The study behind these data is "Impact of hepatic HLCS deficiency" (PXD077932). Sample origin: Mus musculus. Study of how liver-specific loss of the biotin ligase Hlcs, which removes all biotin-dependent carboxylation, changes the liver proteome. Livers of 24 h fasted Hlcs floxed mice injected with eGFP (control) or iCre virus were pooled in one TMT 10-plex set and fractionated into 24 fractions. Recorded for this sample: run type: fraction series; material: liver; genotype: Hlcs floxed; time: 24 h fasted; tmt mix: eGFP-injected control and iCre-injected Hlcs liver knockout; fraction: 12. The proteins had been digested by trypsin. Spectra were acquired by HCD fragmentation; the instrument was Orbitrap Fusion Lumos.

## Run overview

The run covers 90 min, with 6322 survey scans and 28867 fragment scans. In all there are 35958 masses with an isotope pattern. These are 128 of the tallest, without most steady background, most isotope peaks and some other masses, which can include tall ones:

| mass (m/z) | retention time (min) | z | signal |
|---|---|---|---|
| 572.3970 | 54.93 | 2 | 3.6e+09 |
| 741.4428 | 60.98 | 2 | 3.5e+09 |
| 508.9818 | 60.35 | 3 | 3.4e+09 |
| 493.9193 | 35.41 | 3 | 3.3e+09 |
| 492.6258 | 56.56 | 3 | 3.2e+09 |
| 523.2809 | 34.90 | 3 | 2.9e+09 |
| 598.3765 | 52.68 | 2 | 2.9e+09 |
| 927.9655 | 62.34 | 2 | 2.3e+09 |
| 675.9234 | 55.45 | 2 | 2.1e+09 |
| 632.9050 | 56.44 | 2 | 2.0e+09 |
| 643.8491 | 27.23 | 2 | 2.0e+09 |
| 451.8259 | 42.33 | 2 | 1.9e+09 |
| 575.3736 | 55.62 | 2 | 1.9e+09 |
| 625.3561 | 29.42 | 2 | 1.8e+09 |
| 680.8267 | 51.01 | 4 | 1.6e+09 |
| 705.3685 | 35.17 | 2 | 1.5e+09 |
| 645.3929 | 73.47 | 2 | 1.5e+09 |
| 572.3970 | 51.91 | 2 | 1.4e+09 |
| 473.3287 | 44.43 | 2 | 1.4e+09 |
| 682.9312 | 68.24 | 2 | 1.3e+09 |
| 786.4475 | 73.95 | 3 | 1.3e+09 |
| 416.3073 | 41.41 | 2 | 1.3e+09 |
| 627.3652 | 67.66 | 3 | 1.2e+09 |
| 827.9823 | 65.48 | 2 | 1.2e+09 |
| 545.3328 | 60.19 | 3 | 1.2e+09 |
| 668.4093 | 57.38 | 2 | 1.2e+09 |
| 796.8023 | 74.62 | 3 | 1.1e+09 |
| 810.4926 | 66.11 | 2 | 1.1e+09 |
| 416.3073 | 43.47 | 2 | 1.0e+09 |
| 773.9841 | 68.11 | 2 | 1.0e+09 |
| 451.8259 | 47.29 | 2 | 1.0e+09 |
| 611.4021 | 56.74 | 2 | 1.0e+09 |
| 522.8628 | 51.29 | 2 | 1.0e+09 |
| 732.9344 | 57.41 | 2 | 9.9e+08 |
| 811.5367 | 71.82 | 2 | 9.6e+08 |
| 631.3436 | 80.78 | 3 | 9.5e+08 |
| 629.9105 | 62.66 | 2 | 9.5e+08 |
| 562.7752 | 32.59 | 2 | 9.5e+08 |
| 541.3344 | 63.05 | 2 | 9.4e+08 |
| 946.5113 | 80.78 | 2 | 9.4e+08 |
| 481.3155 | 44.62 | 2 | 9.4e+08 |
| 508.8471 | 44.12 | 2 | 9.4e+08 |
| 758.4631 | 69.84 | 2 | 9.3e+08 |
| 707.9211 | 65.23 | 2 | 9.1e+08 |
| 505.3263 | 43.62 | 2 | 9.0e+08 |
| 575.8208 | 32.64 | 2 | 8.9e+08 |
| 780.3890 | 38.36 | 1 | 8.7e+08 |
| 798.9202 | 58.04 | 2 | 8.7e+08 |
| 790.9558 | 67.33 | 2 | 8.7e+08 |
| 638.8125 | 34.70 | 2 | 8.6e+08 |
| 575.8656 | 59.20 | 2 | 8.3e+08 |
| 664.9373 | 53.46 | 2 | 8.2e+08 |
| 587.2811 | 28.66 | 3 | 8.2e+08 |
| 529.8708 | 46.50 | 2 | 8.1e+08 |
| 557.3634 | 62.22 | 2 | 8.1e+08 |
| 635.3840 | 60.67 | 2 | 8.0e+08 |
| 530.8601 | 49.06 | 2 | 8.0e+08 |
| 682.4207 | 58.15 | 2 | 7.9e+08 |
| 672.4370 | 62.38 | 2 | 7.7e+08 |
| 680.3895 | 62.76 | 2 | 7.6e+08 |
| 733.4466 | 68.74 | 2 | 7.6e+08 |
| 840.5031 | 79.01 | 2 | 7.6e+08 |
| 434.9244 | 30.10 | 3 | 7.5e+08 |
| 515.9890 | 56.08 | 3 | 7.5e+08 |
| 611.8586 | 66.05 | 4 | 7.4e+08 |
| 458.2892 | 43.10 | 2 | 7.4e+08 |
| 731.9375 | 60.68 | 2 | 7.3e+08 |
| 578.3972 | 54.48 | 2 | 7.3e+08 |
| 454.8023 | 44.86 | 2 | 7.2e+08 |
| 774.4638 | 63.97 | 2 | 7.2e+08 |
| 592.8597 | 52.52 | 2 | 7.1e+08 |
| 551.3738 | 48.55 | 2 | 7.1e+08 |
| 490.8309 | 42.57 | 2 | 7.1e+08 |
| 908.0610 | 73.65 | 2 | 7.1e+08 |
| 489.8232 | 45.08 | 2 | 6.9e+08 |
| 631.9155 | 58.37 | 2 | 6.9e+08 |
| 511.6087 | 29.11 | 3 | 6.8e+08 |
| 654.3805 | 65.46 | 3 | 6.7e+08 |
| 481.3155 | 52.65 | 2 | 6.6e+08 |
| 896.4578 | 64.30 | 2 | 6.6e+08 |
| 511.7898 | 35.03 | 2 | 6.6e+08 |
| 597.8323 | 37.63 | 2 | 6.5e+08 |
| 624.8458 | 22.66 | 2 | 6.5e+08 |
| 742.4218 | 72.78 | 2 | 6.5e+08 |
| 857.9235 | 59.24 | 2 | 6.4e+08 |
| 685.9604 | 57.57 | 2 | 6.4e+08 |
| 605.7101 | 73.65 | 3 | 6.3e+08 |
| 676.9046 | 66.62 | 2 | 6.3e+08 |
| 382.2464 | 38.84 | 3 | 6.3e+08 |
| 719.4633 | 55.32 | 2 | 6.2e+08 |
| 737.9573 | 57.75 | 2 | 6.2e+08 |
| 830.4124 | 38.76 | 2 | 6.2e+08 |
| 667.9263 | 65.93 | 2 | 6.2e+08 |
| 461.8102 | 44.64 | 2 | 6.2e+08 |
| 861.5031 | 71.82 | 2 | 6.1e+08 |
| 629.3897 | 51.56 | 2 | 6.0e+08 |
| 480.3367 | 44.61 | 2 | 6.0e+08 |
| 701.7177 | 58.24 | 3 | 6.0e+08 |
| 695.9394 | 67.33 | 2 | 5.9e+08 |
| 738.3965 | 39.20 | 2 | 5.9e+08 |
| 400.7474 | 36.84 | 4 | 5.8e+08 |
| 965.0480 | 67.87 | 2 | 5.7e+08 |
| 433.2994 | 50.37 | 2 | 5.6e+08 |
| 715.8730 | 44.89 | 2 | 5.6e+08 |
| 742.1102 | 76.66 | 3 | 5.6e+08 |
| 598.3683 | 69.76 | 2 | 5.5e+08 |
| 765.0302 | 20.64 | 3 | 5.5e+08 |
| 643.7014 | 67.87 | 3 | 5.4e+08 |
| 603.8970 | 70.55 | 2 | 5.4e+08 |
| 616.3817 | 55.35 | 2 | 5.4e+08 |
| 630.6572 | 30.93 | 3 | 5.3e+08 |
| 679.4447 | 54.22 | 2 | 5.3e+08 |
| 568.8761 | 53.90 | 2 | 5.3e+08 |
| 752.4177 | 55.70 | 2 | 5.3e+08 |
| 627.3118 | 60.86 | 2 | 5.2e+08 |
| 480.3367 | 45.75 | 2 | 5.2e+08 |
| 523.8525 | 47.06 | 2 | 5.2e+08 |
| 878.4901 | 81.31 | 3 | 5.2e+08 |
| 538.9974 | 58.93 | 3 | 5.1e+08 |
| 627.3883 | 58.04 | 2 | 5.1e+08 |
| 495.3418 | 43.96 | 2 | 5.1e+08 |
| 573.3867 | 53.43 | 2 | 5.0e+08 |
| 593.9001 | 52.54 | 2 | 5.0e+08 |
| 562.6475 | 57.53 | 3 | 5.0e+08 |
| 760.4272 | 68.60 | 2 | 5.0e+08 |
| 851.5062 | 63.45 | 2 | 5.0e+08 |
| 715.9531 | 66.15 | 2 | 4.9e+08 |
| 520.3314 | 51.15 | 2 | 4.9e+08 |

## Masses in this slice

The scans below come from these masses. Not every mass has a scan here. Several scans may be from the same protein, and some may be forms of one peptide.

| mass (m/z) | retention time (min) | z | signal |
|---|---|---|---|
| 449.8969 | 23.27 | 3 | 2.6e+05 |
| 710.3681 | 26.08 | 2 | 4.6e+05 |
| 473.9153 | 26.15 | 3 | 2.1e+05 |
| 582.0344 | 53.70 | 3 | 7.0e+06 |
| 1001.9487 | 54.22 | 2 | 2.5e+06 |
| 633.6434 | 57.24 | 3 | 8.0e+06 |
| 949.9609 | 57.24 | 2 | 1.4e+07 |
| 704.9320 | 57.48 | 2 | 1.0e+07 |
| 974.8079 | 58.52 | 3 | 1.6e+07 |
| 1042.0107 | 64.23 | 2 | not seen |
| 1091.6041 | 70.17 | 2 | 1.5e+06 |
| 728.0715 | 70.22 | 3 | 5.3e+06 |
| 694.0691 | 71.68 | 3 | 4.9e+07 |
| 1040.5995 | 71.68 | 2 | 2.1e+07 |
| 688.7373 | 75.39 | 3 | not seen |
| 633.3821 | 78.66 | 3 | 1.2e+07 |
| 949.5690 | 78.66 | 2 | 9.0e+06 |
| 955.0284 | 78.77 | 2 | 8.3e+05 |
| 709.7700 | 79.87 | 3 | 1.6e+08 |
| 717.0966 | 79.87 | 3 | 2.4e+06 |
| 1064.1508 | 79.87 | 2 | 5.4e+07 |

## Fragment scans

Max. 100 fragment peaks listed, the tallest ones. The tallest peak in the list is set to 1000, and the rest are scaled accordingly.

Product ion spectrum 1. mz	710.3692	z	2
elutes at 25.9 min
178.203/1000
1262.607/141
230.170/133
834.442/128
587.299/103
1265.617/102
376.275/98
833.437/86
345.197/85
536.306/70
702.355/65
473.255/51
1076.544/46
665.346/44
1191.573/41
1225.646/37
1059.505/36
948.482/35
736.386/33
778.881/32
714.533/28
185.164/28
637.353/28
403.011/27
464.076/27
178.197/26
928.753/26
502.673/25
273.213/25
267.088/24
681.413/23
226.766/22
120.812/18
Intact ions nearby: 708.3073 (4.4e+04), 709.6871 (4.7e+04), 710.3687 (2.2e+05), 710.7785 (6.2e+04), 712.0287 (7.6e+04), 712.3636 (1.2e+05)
Peak identities:
376.275,y1 +K[+229.1629]
536.306,y2 +C[+57.0215]
665.346,y3 +E
736.386,y4 +A
833.437,y5 +P
345.197,b1 +[+229.1629]-D
473.255,b2 +Q
587.299,b3 +N
230.170,cleaved tag
Call: [+229.1629]-DQNPAEC[+57.0215]K[+229.1629] (99%)

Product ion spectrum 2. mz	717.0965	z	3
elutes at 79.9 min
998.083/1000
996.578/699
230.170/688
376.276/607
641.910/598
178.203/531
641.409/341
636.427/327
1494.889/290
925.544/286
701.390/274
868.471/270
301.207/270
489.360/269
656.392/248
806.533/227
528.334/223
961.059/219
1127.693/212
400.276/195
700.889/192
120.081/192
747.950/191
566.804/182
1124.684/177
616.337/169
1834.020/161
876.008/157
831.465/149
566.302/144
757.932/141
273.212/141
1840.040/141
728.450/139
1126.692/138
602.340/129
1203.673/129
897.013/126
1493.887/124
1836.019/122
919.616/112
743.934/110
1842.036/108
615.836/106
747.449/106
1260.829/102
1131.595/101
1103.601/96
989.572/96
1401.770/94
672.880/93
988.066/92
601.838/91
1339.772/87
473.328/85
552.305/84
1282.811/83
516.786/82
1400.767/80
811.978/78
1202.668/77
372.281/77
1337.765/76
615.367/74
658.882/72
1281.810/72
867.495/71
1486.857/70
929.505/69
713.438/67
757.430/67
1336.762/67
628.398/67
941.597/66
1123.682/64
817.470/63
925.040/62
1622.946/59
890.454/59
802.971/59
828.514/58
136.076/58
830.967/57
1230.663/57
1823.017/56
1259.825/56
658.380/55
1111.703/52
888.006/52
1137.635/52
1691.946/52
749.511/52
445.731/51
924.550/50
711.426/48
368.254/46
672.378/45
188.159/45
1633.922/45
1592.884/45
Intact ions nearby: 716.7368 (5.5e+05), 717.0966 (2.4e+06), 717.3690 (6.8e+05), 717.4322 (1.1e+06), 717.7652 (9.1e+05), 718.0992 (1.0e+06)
Peak identities: none made
Call: not identified

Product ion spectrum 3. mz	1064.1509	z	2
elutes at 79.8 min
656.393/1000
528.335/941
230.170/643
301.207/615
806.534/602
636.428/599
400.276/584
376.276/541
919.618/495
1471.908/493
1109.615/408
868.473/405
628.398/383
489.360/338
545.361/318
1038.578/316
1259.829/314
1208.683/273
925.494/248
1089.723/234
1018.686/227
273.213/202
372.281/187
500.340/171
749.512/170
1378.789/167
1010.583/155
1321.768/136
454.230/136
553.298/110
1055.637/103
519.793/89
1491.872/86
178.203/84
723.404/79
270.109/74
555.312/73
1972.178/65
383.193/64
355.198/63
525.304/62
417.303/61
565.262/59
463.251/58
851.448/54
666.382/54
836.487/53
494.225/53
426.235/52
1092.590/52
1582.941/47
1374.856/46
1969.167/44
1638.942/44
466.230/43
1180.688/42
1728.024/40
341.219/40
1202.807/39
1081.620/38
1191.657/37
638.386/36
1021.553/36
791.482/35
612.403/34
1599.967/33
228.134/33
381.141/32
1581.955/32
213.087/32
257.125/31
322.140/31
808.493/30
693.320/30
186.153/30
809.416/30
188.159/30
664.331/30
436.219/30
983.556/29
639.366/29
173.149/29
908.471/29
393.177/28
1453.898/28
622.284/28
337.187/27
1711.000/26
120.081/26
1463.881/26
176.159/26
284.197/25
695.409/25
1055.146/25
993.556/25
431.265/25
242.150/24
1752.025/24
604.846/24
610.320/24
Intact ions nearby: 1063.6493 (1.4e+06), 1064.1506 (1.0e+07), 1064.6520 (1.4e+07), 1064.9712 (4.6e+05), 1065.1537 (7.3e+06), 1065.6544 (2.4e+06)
Peak identities:
376.276,y1 +K[+229.1629]
489.360,y2 +L
636.428,y3 +F
749.512,y4 +I
806.534,y5 +G
919.618,y6 +L
1018.686,y7 +V
1089.723,y8 +A
545.361,y8^2
1202.807,y9 +L
1259.829,y10 +G
1374.856,y11 +D
1471.908,y12 +P
1599.967,y13 +Q
1728.024,y14 +Q
301.207,b1 +[+229.1629]-A
400.276,b2 +V
528.335,b3 +Q
656.393,b4 +Q
868.473,b6 +PD
925.494,b7 +G
1038.578,b8 +L
1109.615,b9 +A
1208.683,b10 +V
1321.768,b11 +L
1378.789,b12 +G
1491.872,b13 +I
1638.942,b14 +F
1752.025,b15 +L
1453.898,y12-H2O
1581.955,y13-H2O
1582.941,y13-NH3
791.482,y13-H2O^2
1711.000,y14-NH3
638.386,b4-H2O
639.366,b4-NH3
851.448,b6-NH3
908.471,b7-NH3
1021.553,b8-NH3
1092.590,b9-NH3
1191.657,b10-NH3
273.213,a1
372.281,a2
500.340,a3
628.398,a4
1010.583,a8
1081.620,a9
1180.688,a10
1463.881,a13
1055.146,p-H2O^2
1055.637,p-NH3^2
213.087,int. PD
228.134,int. VQ
242.150,int. GLA
257.125,int. QQ
270.109,int. PDG
284.197,int. LAV
341.219,int. GLAV
383.193,int. PDGL
431.265,int. LGIF
454.230,int. PDGLA
553.298,int. PDGLAV
120.081,imm. F
230.170,cleaved tag
Call: [+229.1629]-AVQQPDGLAVLGIFLK[+229.1629] (99%)

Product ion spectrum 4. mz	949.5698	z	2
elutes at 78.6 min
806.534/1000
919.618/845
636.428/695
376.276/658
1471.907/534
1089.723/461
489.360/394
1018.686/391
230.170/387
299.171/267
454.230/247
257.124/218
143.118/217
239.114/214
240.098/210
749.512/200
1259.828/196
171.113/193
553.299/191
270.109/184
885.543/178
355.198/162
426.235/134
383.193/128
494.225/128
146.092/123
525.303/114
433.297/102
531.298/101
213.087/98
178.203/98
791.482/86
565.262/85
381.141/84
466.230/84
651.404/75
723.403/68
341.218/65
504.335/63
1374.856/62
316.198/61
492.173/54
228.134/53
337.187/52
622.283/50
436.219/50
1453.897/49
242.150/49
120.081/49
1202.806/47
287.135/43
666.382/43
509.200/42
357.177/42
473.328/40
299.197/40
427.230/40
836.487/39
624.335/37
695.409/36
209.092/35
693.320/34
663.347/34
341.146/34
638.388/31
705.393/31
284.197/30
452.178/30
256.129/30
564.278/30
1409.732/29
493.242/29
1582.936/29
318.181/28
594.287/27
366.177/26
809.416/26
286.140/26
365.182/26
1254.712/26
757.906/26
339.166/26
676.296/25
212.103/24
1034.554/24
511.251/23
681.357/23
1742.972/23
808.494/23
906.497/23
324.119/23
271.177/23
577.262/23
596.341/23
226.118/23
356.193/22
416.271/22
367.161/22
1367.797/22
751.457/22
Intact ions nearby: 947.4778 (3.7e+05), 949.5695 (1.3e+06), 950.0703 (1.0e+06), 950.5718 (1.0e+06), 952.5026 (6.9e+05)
Against scan 3, this peptide measures about 229.16 Da lighter. The peaks in common include that scan's y5, y6, y7, y8, y9, y10, y11 and y12. Shifted by that mass: scan 3's b2 to 171.113, b3 to 299.171, b4 to 427.230, b8 to 809.416.
Peak identities:
376.276,y1 +K[+229.1629]
489.360,y2 +L
636.428,y3 +F
749.512,y4 +I
806.534,y5 +G
919.618,y6 +L
1018.686,y7 +V
1089.723,y8 +A
1202.806,y9 +L
1259.828,y10 +G
1374.856,y11 +D
1471.907,y12 +P
171.113,b2 +AV
299.171,b3 +Q
427.230,b4 +Q
809.416,b8
1453.897,y12-H2O
1582.936,y13-NH3
791.482,y13-H2O^2
622.283,b6-NH3
143.118,a2
271.177,a3
213.087,int. PD
226.118,int. QP
228.134,int. VQ
242.150,int. GLA
257.124,int. QQ
270.109,int. PDG
284.197,int. LAV
286.140,int. DGL
318.181,int. GIF
341.146,int. QPD
341.218,int. GLAV
356.193,int. VQQ
357.177,int. DGLA
383.193,int. PDGL
454.230,int. PDGLA
553.299,int. PDGLAV
120.081,imm. F
230.170,cleaved tag
Call: AVQQPDGLAVLGIFLK[+229.1629] (99%)

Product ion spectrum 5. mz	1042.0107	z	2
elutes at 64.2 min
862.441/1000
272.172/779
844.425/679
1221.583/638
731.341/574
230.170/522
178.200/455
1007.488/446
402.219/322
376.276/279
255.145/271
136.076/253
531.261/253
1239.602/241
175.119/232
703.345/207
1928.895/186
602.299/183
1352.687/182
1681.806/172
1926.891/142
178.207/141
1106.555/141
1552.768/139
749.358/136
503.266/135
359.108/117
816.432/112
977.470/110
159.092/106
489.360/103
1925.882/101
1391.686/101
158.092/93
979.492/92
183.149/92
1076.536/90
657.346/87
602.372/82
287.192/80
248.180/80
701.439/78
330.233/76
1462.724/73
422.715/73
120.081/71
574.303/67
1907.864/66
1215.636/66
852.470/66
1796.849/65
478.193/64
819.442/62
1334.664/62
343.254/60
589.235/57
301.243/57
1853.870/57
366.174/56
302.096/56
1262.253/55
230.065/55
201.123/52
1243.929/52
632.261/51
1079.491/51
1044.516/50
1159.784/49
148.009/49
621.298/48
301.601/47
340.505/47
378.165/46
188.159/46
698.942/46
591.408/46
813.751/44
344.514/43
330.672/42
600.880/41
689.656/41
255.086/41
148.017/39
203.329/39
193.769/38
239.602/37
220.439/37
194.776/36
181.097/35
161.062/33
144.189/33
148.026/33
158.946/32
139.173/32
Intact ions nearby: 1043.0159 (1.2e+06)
Peak identities:
175.119,y1 +R
272.172,y2 +P
621.298,y5 +YGE
749.358,y7 +GA
862.441,y8 +I
977.470,y9 +D
1076.536,y10 +V
1239.602,y11 +Y
1352.687,y12 +L
1552.768,y14 +AE
1681.806,y15 +E
1796.849,y16 +D
287.192,b1 +[+229.1629]-G
402.219,b2 +D
531.261,b3 +E
602.299,b4 +A
731.341,b5 +E
844.425,b6 +L
1007.488,b7 +Y
1106.555,b8 +V
1221.583,b9 +D
1334.664,b10 +I
1391.686,b11 +G
1462.724,b12 +A
158.092,y1-NH3
255.145,y2-NH3
422.715,y8-H2O^2
503.266,a3
574.303,a4
703.345,a5
816.432,a6
979.492,a7
378.165,int. YVD
136.076,imm. Y
230.170,cleaved tag
Call: [+229.1629]-GDEAELYVDIGAYGEPR (99%)

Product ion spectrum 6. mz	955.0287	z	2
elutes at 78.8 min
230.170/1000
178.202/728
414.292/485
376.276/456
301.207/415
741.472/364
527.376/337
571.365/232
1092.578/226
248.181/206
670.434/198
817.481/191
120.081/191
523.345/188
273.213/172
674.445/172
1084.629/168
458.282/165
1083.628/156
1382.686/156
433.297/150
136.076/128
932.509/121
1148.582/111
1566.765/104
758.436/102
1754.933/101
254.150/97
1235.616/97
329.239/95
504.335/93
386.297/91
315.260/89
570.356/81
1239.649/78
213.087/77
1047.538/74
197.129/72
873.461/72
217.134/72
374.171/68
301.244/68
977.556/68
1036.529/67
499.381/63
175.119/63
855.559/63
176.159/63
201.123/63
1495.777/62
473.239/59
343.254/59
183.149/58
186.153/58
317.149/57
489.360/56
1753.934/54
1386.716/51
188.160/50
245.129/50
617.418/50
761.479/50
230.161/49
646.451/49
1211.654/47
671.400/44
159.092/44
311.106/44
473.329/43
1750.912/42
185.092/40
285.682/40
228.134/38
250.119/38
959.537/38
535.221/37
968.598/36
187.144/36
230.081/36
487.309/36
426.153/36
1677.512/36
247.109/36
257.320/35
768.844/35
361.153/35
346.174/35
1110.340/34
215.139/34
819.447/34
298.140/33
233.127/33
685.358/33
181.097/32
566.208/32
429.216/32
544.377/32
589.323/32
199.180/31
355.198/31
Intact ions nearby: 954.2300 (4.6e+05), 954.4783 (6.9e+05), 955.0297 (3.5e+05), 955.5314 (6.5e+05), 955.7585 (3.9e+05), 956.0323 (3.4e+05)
Peak identities:
376.276,y1 +K[+229.1629]
523.345,y2 +F
817.481,y4 +FF
932.509,y5 +D
1047.538,y6 +D
1148.582,y7 +T
1235.616,y8 +S
1382.686,y9 +F
1495.777,y10 +I
301.207,b1 +[+229.1629]-A
414.292,b2 +L
527.376,b3 +I
674.445,b4 +F
761.479,b5 +S
977.556,b7 +TD
1092.578,b8 +D
1239.649,b9 +F
1386.716,b10 +F
959.537,b7-H2O
273.213,a1
386.297,a2
499.381,a3
646.451,a4
1211.654,a9
120.081,imm. F
230.170,cleaved tag
Call: [+229.1629]-ALIFSTDDFFFK[+229.1629] (99%)

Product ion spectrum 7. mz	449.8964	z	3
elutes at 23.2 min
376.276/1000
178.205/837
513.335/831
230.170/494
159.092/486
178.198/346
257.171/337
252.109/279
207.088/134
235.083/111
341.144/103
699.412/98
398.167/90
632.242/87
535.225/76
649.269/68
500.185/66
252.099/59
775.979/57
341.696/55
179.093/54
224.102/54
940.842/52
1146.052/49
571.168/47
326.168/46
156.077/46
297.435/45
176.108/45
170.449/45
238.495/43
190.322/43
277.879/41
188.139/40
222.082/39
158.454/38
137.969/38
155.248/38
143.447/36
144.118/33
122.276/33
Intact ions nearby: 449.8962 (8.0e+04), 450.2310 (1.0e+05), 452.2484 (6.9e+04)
Peak identities:
376.276,y1 +K[+229.1629]
513.335,y2 +H
257.171,y2^2
699.412,y3 +W
252.109,b2 +HN
535.225,b5 +GPE
649.269,b6 +N
341.696,y3-NH3^2
235.083,b2-NH3
632.242,b6-NH3
341.144,int. PEN
398.167,int. NGPE
159.092,imm. W
230.170,cleaved tag
Call: HNGPENWHK[+229.1629] (99%)

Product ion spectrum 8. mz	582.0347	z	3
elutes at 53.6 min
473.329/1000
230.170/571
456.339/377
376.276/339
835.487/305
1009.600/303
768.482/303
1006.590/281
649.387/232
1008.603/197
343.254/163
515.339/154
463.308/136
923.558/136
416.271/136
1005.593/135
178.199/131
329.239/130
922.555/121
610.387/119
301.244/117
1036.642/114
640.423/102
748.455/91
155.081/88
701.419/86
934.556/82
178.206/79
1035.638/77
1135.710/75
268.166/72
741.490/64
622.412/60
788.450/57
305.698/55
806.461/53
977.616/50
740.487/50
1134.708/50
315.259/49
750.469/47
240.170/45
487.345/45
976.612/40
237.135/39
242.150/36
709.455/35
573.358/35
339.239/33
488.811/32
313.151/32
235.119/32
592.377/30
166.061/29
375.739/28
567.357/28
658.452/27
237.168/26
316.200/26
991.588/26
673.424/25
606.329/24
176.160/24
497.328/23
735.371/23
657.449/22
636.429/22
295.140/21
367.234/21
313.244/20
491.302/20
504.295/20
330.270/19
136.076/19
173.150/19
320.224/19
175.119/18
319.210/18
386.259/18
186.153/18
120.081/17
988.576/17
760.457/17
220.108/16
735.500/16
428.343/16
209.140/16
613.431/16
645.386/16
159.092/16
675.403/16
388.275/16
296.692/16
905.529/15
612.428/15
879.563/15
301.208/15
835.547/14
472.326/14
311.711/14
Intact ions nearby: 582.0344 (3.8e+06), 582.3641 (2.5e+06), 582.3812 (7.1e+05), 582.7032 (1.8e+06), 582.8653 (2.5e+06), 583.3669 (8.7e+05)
Peak identities:
376.276,y1 +K[+229.1629]
473.329,y2 +P
237.168,y2^2
610.387,y3 +H
305.698,y3^2
709.455,y4 +V
879.563,y6 +GL
976.612,y7 +P
488.811,y7^2
701.419,y11^2
343.254,b1 +[+229.1629]-I
456.339,b2 +L
640.423,b4 +PS
768.482,b5 +Q
922.555,b7 +PG
1035.638,b8 +L
1134.708,b9 +V
592.377,y3-H2O
622.412,b4-H2O
750.469,b5-H2O
905.529,b7-NH3
315.259,a1
428.343,a2
612.428,a4
740.487,a5
268.166,int. PGL
295.140,int. PSQ-H2O
313.151,int. PSQ
367.234,int. PGLV
504.295,int. PGLVH
230.170,cleaved tag
923.558,b7 M+1
Call: [+229.1629]-ILPSQPGLVHPK[+229.1629] (99%)

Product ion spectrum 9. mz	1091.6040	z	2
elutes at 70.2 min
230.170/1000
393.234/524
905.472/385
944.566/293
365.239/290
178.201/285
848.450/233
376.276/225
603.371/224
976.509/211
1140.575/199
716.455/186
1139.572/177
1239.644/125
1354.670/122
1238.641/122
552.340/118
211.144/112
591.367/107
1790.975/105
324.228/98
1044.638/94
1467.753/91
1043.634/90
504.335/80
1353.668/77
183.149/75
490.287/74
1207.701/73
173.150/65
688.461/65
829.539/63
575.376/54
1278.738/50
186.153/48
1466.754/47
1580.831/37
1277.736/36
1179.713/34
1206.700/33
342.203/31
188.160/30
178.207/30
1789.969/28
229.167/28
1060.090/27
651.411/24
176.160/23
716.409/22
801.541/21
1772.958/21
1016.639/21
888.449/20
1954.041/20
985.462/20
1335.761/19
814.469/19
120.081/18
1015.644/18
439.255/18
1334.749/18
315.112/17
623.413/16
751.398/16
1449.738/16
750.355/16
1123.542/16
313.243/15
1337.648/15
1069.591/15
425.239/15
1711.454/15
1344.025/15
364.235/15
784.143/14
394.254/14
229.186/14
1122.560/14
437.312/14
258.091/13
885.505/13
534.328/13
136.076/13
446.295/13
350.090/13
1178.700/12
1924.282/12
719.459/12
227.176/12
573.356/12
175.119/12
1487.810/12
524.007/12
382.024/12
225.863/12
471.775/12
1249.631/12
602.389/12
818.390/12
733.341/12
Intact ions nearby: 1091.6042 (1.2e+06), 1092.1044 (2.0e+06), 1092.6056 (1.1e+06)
Peak identities:
376.276,y1 +K[+229.1629]
504.335,y2 +Q
591.367,y3 +S
751.398,y4 +C[+57.0215]
848.450,y5 +P
905.472,y6 +G
976.509,y7 +A
1139.572,y8 +Y
1238.641,y9 +V
1353.668,y10 +D
1466.754,y11 +L
1789.969,y14 +PLL
393.234,b1 +[+229.1629]-Y
490.287,b2 +P
603.371,b3 +L
716.455,b4 +L
829.539,b5 +L
944.566,b6 +D
1043.634,b7 +V
1206.700,b8 +Y
1277.736,b9 +A
1334.749,b10 +G
573.356,y3-H2O
888.449,y6-NH3
1449.738,y11-NH3
1772.958,y14-NH3
365.239,a1
575.376,a3
688.461,a4
801.541,a5
1015.644,a7
1178.700,a8
183.149,int. PL-CO
211.144,int. PL
227.176,int. LL
258.091,int. PC[+57.0215]
315.112,int. GPC[+57.0215]
324.228,int. PLL
342.203,int. LLD
437.312,int. PLLL
552.340,int. PLLLD
651.411,int. PLLLDV
136.076,imm. Y
230.170,cleaved tag
1016.639,a7 M+1
1044.638,b7 M+1
1140.575,y8 M+1
1239.644,y9 M+1
1278.738,b9 M+1
1335.761,b10 M+1
1354.670,y10 M+1
Call: [+229.1629]-YPLLLDVYAGPC[+57.0215]SQK[+229.1629] (99%)

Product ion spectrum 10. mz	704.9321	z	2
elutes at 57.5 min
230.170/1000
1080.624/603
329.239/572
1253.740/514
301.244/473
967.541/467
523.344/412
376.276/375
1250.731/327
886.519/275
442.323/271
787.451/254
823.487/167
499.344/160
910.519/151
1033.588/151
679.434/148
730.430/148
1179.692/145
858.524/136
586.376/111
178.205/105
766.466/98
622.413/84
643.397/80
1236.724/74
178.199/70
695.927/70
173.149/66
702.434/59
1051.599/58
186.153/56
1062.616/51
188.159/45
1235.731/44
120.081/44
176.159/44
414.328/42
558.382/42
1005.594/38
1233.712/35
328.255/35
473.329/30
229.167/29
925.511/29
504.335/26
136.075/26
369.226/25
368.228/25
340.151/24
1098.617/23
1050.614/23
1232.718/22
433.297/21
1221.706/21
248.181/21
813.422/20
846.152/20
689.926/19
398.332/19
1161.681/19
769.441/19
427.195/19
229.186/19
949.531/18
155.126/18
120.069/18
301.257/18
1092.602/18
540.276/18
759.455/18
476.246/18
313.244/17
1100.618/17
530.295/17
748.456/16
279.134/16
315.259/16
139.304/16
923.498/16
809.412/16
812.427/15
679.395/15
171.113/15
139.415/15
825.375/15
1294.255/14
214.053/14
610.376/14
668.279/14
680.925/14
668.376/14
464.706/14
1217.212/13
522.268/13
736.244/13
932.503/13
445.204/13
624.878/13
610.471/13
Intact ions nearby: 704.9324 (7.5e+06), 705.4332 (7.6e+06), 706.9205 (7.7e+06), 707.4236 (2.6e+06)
Peak identities:
376.276,y1 +K[+229.1629]
523.344,y2 +F
622.413,y3 +V
679.434,y4 +G
766.466,y5 +S
823.487,y6 +G
910.519,y7 +S
967.541,y8 +G
1080.624,y9 +L
329.239,b1 +[+229.1629]-V
442.323,b2 +L
499.344,b3 +G
586.376,b4 +S
643.397,b5 +G
730.430,b6 +S
787.451,b7 +G
886.519,b8 +V
1033.588,b9 +F
748.456,y5-H2O
949.531,y8-H2O
1062.616,y9-H2O
769.441,b7-H2O
301.244,a1
414.328,a2
558.382,a4
702.434,a6
759.455,a7
858.524,a8
1005.594,a9
695.927,p-H2O^2
171.113,int. LG
120.081,imm. F
230.170,cleaved tag
Call: [+229.1629]-VLGSGSGVFK[+229.1629] (99%)

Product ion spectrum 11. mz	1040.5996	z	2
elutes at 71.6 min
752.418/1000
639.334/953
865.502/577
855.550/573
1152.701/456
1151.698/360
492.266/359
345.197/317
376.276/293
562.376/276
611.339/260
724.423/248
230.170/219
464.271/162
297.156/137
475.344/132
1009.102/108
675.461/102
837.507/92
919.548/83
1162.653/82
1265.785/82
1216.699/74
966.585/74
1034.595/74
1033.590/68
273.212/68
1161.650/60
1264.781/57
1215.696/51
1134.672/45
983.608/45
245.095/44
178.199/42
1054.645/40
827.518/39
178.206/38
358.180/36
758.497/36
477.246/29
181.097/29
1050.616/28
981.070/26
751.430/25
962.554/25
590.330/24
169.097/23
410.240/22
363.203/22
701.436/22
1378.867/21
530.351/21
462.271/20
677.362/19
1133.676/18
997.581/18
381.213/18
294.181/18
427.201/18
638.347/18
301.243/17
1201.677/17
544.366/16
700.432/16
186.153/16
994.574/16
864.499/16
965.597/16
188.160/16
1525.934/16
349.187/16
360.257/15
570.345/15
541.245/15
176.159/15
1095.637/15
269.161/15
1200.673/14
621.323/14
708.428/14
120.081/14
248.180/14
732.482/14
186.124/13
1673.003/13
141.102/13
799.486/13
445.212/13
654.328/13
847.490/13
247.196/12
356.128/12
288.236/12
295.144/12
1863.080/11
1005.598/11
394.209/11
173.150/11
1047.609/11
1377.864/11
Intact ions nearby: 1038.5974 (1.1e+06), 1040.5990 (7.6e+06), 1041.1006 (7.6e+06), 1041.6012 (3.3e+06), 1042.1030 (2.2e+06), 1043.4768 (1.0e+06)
Peak identities:
376.276,y1 +K[+229.1629]
475.344,y2 +V
562.376,y3 +S
675.461,y4 +I
919.548,y6 +PM[+15.9949]
1047.609,y7 +Q
1215.696,y9 +PA
345.197,b1 +[+229.1629]-D
492.266,b2 +F
639.334,b3 +F
752.418,b4 +L
865.502,b5 +L
962.554,b6 +P
1033.590,b7 +A
1161.650,b8 +Q
544.366,y3-H2O
758.497,y5-CH4SO
855.550,y6-CH4SO
983.608,y7-CH4SO
1054.645,y8-CH4SO
1151.698,y9-CH4SO
1264.781,y10-CH4SO
1377.864,y11-CH4SO
621.323,b3-H2O
847.490,b5-H2O
464.271,a2
611.339,a3
724.423,a4
837.507,a5
1005.598,a7
141.102,int. PA-CO
169.097,int. PA
245.095,int. PM[+15.9949]
295.144,int. FF
297.156,int. PAQ
358.180,int. PM[+15.9949]I
394.209,int. PAQP
410.240,int. LPAQ
445.212,int. PM[+15.9949]IS
541.245,int. PAQPM[+15.9949]
654.328,int. PAQPM[+15.9949]I
120.081,imm. F
230.170,cleaved tag
1034.595,b7 M+1
1152.701,y9-CH4SO M+1
1162.653,b8 M+1
1216.699,y9 M+1
1265.785,y10-CH4SO M+1
Call: [+229.1629]-DFFLLPAQPM[+15.9949]ISVK[+229.1629] (99%)

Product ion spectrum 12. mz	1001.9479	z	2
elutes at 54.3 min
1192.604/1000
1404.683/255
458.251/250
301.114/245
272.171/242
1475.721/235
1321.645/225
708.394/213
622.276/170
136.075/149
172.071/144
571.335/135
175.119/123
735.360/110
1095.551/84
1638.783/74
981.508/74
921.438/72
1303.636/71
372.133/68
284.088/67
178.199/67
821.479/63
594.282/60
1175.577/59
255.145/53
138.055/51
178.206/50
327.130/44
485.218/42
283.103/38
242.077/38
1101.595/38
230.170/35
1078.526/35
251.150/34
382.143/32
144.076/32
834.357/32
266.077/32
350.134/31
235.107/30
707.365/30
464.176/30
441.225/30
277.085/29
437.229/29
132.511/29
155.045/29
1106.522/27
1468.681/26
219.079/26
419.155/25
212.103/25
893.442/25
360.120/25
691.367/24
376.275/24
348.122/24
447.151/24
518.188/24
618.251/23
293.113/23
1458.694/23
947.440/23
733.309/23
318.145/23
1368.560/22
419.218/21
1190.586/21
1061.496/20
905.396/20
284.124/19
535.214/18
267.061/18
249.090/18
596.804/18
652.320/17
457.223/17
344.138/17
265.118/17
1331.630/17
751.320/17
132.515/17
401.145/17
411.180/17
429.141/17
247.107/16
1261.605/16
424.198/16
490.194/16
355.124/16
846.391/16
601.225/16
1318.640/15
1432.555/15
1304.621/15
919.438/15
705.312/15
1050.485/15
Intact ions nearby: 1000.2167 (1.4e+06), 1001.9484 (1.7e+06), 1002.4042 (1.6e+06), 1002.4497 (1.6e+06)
Peak identities:
175.119,y1 +R
272.171,y2 +P
458.251,y3 +W
571.335,y4 +I
708.394,y5 +H
821.479,y6 +L
981.508,y7 +C[+57.0215]
1095.551,y8 +N
1192.604,y9 +P
596.804,y9^2
1321.645,y10 +E
1468.681,y11 +M[+15.9949]
172.071,b2 +NG
301.114,b3 +E
464.176,b4 +Y
535.214,b5 +A
1432.555,b12
255.145,y2-NH3
441.225,y3-NH3
691.367,y5-NH3
1078.526,y8-NH3
1175.577,y9-NH3
1303.636,y10-H2O
1304.621,y10-NH3
652.320,y10-H2O^2
1404.683,y11-CH4SO
1475.721,y12-CH4SO
1638.783,y13-CH4SO
155.045,b2-NH3
283.103,b3-H2O
284.088,b3-NH3
447.151,b4-NH3
518.188,b5-NH3
618.251,b6-CH4SO
1368.560,b12-CH4SO
144.076,a2
212.103,int. PN
219.079,int. AM[+15.9949]
235.107,int. YA
249.090,int. M[+15.9949]E-CO
251.150,int. LH
265.118,int. EY-CO
277.085,int. M[+15.9949]E
293.113,int. EY
348.122,int. AM[+15.9949]E
350.134,int. GEY
372.133,int. PNC[+57.0215]
382.143,int. YAM[+15.9949]
411.180,int. C[+57.0215]LH
437.229,int. HIW
485.218,int. PNC[+57.0215]L
622.276,int. PNC[+57.0215]LH
735.360,int. PNC[+57.0215]LHI
136.075,imm. Y
Call: NGEYAM[+15.9949]EPNC[+57.0215]LHIWPR (99%)

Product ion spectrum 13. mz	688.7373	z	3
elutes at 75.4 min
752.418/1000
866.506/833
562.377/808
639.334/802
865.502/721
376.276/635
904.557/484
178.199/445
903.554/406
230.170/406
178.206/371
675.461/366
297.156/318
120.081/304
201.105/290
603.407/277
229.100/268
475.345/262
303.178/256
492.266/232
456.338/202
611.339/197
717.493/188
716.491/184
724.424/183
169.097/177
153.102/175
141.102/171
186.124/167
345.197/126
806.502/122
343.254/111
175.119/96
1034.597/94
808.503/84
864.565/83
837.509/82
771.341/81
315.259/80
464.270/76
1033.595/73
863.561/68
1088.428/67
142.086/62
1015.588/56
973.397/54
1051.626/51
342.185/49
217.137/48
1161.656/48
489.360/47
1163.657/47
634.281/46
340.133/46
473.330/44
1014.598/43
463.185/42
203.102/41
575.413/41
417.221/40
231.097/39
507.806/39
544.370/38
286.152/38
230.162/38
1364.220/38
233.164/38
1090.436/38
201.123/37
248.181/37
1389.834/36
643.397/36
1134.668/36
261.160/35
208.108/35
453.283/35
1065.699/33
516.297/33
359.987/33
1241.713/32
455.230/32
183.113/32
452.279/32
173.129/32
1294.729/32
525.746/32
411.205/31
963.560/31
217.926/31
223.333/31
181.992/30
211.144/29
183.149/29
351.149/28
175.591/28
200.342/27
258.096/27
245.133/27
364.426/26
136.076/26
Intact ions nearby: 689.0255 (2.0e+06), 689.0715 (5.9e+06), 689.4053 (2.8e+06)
Against scan 11, this peptide measures about 15.99 Da lighter. The peaks in common include that scan's b4, b5, b7, b8, y1, y2, y3 and y4. Moved by the same mass: scan 11's y6 to 903.554.
Peak identities:
376.276,y1 +K[+229.1629]
475.345,y2 +V
562.377,y3 +S
675.461,y4 +I
806.502,y5 +M
903.554,y6 +P
452.279,y6^2
345.197,b1 +[+229.1629]-D
492.266,b2 +F
639.334,b3 +F
752.418,b4 +L
865.502,b5 +L
1033.595,b7 +PA
1161.656,b8 +Q
544.370,y3-H2O
1015.588,b7-H2O
464.270,a2
611.339,a3
724.424,a4
837.509,a5
141.102,int. PA-CO
169.097,int. PA
173.129,int. IS-CO
183.113,int. IS-H2O
183.149,int. LP-CO
201.105,int. PM-CO
201.123,int. IS
211.144,int. LP
217.137,int. MI-CO
229.100,int. PM
233.164,int. FL-CO
245.133,int. MI
261.160,int. FL
297.156,int. PAQ
342.185,int. PMI
120.081,imm. F
230.170,cleaved tag
1034.597,b7 M+1
Call: [+229.1629]-DFFLLPAQPMISVK[+229.1629] (99%)
Looks chimeric with: [+229.1629]-ILFIFIDSDHTDNQR (3+, m/z 688.36): y1 175.119, y2 303.178, y3 417.221, b2 456.338, b3 603.407, b4 716.491, b5 863.561

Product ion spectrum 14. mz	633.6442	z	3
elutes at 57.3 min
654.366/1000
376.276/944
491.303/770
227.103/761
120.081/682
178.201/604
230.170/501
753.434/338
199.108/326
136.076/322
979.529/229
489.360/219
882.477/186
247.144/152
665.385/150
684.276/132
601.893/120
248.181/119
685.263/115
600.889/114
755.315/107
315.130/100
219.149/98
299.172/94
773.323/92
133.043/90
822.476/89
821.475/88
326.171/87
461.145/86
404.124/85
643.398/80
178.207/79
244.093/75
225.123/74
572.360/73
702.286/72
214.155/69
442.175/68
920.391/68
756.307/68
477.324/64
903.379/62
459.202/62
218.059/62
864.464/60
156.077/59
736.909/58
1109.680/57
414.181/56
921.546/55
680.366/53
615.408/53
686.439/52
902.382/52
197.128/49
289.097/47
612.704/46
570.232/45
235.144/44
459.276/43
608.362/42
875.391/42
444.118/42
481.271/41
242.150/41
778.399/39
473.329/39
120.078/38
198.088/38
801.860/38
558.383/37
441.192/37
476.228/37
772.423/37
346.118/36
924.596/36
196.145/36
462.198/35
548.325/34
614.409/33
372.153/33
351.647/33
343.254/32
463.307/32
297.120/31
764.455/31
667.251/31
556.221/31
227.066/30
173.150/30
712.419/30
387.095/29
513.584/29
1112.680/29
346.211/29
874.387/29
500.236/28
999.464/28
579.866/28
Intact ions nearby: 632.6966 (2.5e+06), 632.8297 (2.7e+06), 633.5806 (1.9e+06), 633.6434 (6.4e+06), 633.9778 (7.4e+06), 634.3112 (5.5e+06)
Peak identities:
376.276,y1 +K[+229.1629]
491.303,y2 +D
654.366,y3 +Y
753.434,y4 +V
882.477,y5 +E
979.529,y6 +P
242.150,b2 +QL
299.172,b3 +G
459.202,b4 +C[+57.0215]
702.286,b6 +QD
773.323,b7 +A
920.391,b8 +F
864.464,y5-H2O
225.123,b2-NH3
441.192,b4-H2O
442.175,b4-NH3
570.232,b5-NH3
684.276,b6-H2O
685.263,b6-NH3
755.315,b7-H2O
902.382,b8-H2O
214.155,a2
199.108,int. PE-CO
218.059,int. GC[+57.0215]
227.103,int. PE
244.093,int. QD
289.097,int. C[+57.0215]Q
315.130,int. QDA
326.171,int. PEV
346.118,int. GC[+57.0215]Q
404.124,int. C[+57.0215]QD
461.145,int. GC[+57.0215]QD
462.198,int. QDAF
120.081,imm. F
133.043,imm. C(cam)
136.076,imm. Y
230.170,cleaved tag
Call: QLGC[+57.0215]QDAFPEVYDK[+229.1629] (99%)

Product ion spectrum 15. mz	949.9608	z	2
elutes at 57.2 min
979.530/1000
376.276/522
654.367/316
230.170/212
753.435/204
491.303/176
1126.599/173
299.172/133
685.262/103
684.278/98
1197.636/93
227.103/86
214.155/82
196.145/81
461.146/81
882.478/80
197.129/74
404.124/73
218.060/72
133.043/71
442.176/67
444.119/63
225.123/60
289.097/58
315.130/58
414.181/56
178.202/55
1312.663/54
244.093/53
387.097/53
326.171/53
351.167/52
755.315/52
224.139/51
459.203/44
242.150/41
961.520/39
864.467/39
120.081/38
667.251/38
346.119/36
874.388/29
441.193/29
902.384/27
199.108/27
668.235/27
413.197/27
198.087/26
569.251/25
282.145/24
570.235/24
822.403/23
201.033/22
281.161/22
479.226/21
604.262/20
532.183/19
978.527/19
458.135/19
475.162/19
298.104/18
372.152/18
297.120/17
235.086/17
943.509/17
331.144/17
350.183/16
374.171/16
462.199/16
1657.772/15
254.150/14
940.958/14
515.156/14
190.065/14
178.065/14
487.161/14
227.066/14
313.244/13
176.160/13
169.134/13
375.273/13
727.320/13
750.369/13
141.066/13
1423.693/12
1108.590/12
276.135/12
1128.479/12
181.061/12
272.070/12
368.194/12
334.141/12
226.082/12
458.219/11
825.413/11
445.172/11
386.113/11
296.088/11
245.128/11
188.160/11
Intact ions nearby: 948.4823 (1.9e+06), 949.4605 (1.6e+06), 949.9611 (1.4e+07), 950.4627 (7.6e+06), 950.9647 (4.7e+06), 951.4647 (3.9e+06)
The same neutral mass as scan 14, in a different charge state and at about the same time. The peaks in common include that scan's b3, b4, y1, y2, y3, y4, y5 and y6.
Peak identities:
376.276,y1 +K[+229.1629]
491.303,y2 +D
654.367,y3 +Y
753.435,y4 +V
882.478,y5 +E
979.530,y6 +P
1126.599,y7 +F
1197.636,y8 +A
1312.663,y9 +D
1657.772,y12 +GC[+57.0215]Q
242.150,b2 +QL
299.172,b3 +G
459.203,b4 +C[+57.0215]
864.467,y5-H2O
961.520,y6-H2O
1108.590,y7-H2O
1423.693,y10-NH3
224.139,b2-H2O
225.123,b2-NH3
281.161,b3-H2O
282.145,b3-NH3
441.193,b4-H2O
442.176,b4-NH3
569.251,b5-H2O
570.235,b5-NH3
684.278,b6-H2O
685.262,b6-NH3
755.315,b7-H2O
902.384,b8-H2O
1128.479,b10-H2O
214.155,a2
940.958,p-H2O^2
190.065,int. GC[+57.0215]-CO
199.108,int. PE-CO
218.060,int. GC[+57.0215]
227.103,int. PE
244.093,int. QD
245.128,int. FP
289.097,int. C[+57.0215]Q
315.130,int. QDA
326.171,int. PEV
331.144,int. LGC[+57.0215]
334.141,int. DAF
346.119,int. GC[+57.0215]Q
374.171,int. FPE
404.124,int. C[+57.0215]QD
461.146,int. GC[+57.0215]QD
462.199,int. QDAF
475.162,int. C[+57.0215]QDA
604.262,int. PEVYD
120.081,imm. F
133.043,imm. C(cam)
230.170,cleaved tag
Call: QLGC[+57.0215]QDAFPEVYDK[+229.1629] (99%)

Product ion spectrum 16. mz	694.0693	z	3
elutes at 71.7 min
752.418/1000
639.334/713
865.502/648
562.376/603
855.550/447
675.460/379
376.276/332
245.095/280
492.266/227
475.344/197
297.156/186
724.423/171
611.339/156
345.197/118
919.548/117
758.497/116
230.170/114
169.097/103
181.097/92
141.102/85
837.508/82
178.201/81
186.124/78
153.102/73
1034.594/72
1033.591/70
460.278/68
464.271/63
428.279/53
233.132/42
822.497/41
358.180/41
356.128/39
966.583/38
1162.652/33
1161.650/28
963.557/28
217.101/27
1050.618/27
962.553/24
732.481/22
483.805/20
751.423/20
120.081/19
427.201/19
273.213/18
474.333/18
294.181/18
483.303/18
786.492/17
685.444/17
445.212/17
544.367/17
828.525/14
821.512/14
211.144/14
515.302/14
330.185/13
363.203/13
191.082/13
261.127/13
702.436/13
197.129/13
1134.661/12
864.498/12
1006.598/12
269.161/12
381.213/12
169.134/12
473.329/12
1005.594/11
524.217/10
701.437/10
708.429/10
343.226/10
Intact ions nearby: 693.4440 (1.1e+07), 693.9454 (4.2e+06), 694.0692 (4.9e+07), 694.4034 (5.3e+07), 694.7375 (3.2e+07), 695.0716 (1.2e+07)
The same neutral mass as scan 11, at another charge and at about the same time. Shared peaks include scan 11's b6, b7, b8, y1, y2, y3, y4 and y6.
Peak identities:
376.276,y1 +K[+229.1629]
475.344,y2 +V
562.376,y3 +S
675.460,y4 +I
822.497,y5 +M[+15.9949]
919.548,y6 +P
460.278,y6^2
345.197,b1 +[+229.1629]-D
492.266,b2 +F
639.334,b3 +F
752.418,b4 +L
865.502,b5 +L
962.553,b6 +P
1033.591,b7 +A
1161.650,b8 +Q
544.367,y3-H2O
758.497,y5-CH4SO
855.550,y6-CH4SO
428.279,y6-CH4SO^2
515.302,y7-H2O^2
464.271,a2
611.339,a3
724.423,a4
837.508,a5
1005.594,a7
141.102,int. PA-CO
169.097,int. PA
211.144,int. LP
217.101,int. PM[+15.9949]-CO
233.132,int. M[+15.9949]I-CO
245.095,int. PM[+15.9949]
261.127,int. M[+15.9949]I
297.156,int. PAQ
358.180,int. PM[+15.9949]I
445.212,int. PM[+15.9949]IS
120.081,imm. F
230.170,cleaved tag
963.557,b6 M+1
1006.598,a7 M+1
1034.594,b7 M+1
1162.652,b8 M+1
Call: [+229.1629]-DFFLLPAQPM[+15.9949]ISVK[+229.1629] (99%)

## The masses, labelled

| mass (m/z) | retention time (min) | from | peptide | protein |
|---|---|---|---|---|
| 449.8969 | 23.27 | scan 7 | HNGPENWHK[+229.1629] | Ca2 |
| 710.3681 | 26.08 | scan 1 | [+229.1629]-DQNPAEC[+57.0215]K[+229.1629] | Nap1l1 |
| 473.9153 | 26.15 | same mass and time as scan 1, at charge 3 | [+229.1629]-DQNPAEC[+57.0215]K[+229.1629] | Nap1l1 |
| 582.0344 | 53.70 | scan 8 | [+229.1629]-ILPSQPGLVHPK[+229.1629] | Dhcr24 |
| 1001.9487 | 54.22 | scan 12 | NGEYAM[+15.9949]EPNC[+57.0215]LHIWPR | Kmo |
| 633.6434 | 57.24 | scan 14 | QLGC[+57.0215]QDAFPEVYDK[+229.1629] | Dhcr24 |
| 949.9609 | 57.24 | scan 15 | QLGC[+57.0215]QDAFPEVYDK[+229.1629] | Dhcr24 |
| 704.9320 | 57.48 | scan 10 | [+229.1629]-VLGSGSGVFK[+229.1629] | Dpp4 |
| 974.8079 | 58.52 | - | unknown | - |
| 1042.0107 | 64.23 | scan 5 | [+229.1629]-GDEAELYVDIGAYGEPR | Dhcr24 |
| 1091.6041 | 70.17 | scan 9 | [+229.1629]-YPLLLDVYAGPC[+57.0215]SQK[+229.1629] | Dpp4 |
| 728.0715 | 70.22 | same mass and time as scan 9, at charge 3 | [+229.1629]-YPLLLDVYAGPC[+57.0215]SQK[+229.1629] | Dpp4 |
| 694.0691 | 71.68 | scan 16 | [+229.1629]-DFFLLPAQPM[+15.9949]ISVK[+229.1629] | Kmo |
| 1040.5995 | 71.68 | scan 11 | [+229.1629]-DFFLLPAQPM[+15.9949]ISVK[+229.1629] | Kmo |
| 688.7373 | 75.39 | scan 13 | [+229.1629]-DFFLLPAQPMISVK[+229.1629] | Kmo |
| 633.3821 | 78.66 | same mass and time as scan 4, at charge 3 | AVQQPDGLAVLGIFLK[+229.1629] | Ca2 |
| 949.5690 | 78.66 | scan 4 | AVQQPDGLAVLGIFLK[+229.1629] | Ca2 |
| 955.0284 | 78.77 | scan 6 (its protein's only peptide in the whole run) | [+229.1629]-ALIFSTDDFFFK[+229.1629] | N4bp2l1 (rests on one peptide) |
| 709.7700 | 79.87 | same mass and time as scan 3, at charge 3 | [+229.1629]-AVQQPDGLAVLGIFLK[+229.1629] | Ca2 |
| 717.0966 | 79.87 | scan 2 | unknown | - |
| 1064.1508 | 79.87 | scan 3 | [+229.1629]-AVQQPDGLAVLGIFLK[+229.1629] | Ca2 |

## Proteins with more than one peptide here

- Scans 3, 4 and 7: 2 peptides of Carbonic anhydrase 2 (Ca2, P00920). These scans cover residues 10-18 and 133-148 of its 260 residues.
- Scans 5, 8, 14 and 15: 3 peptides of Delta(24)-sterol reductase (Dhcr24, Q8VCH6). These scans cover residues 416-444 and 496-509 of its 516 residues.
- Scans 9 and 10: 2 peptides of Dipeptidyl peptidase 4 (Dpp4, P28843). These scans cover residues 534-548 and 633-642 of its 760 residues.
- Scans 11, 12, 13 and 16: 2 peptides of Kynurenine 3-monooxygenase (Kmo, Q91WN4). These scans cover residues 203-218 and 276-289 of its 479 residues.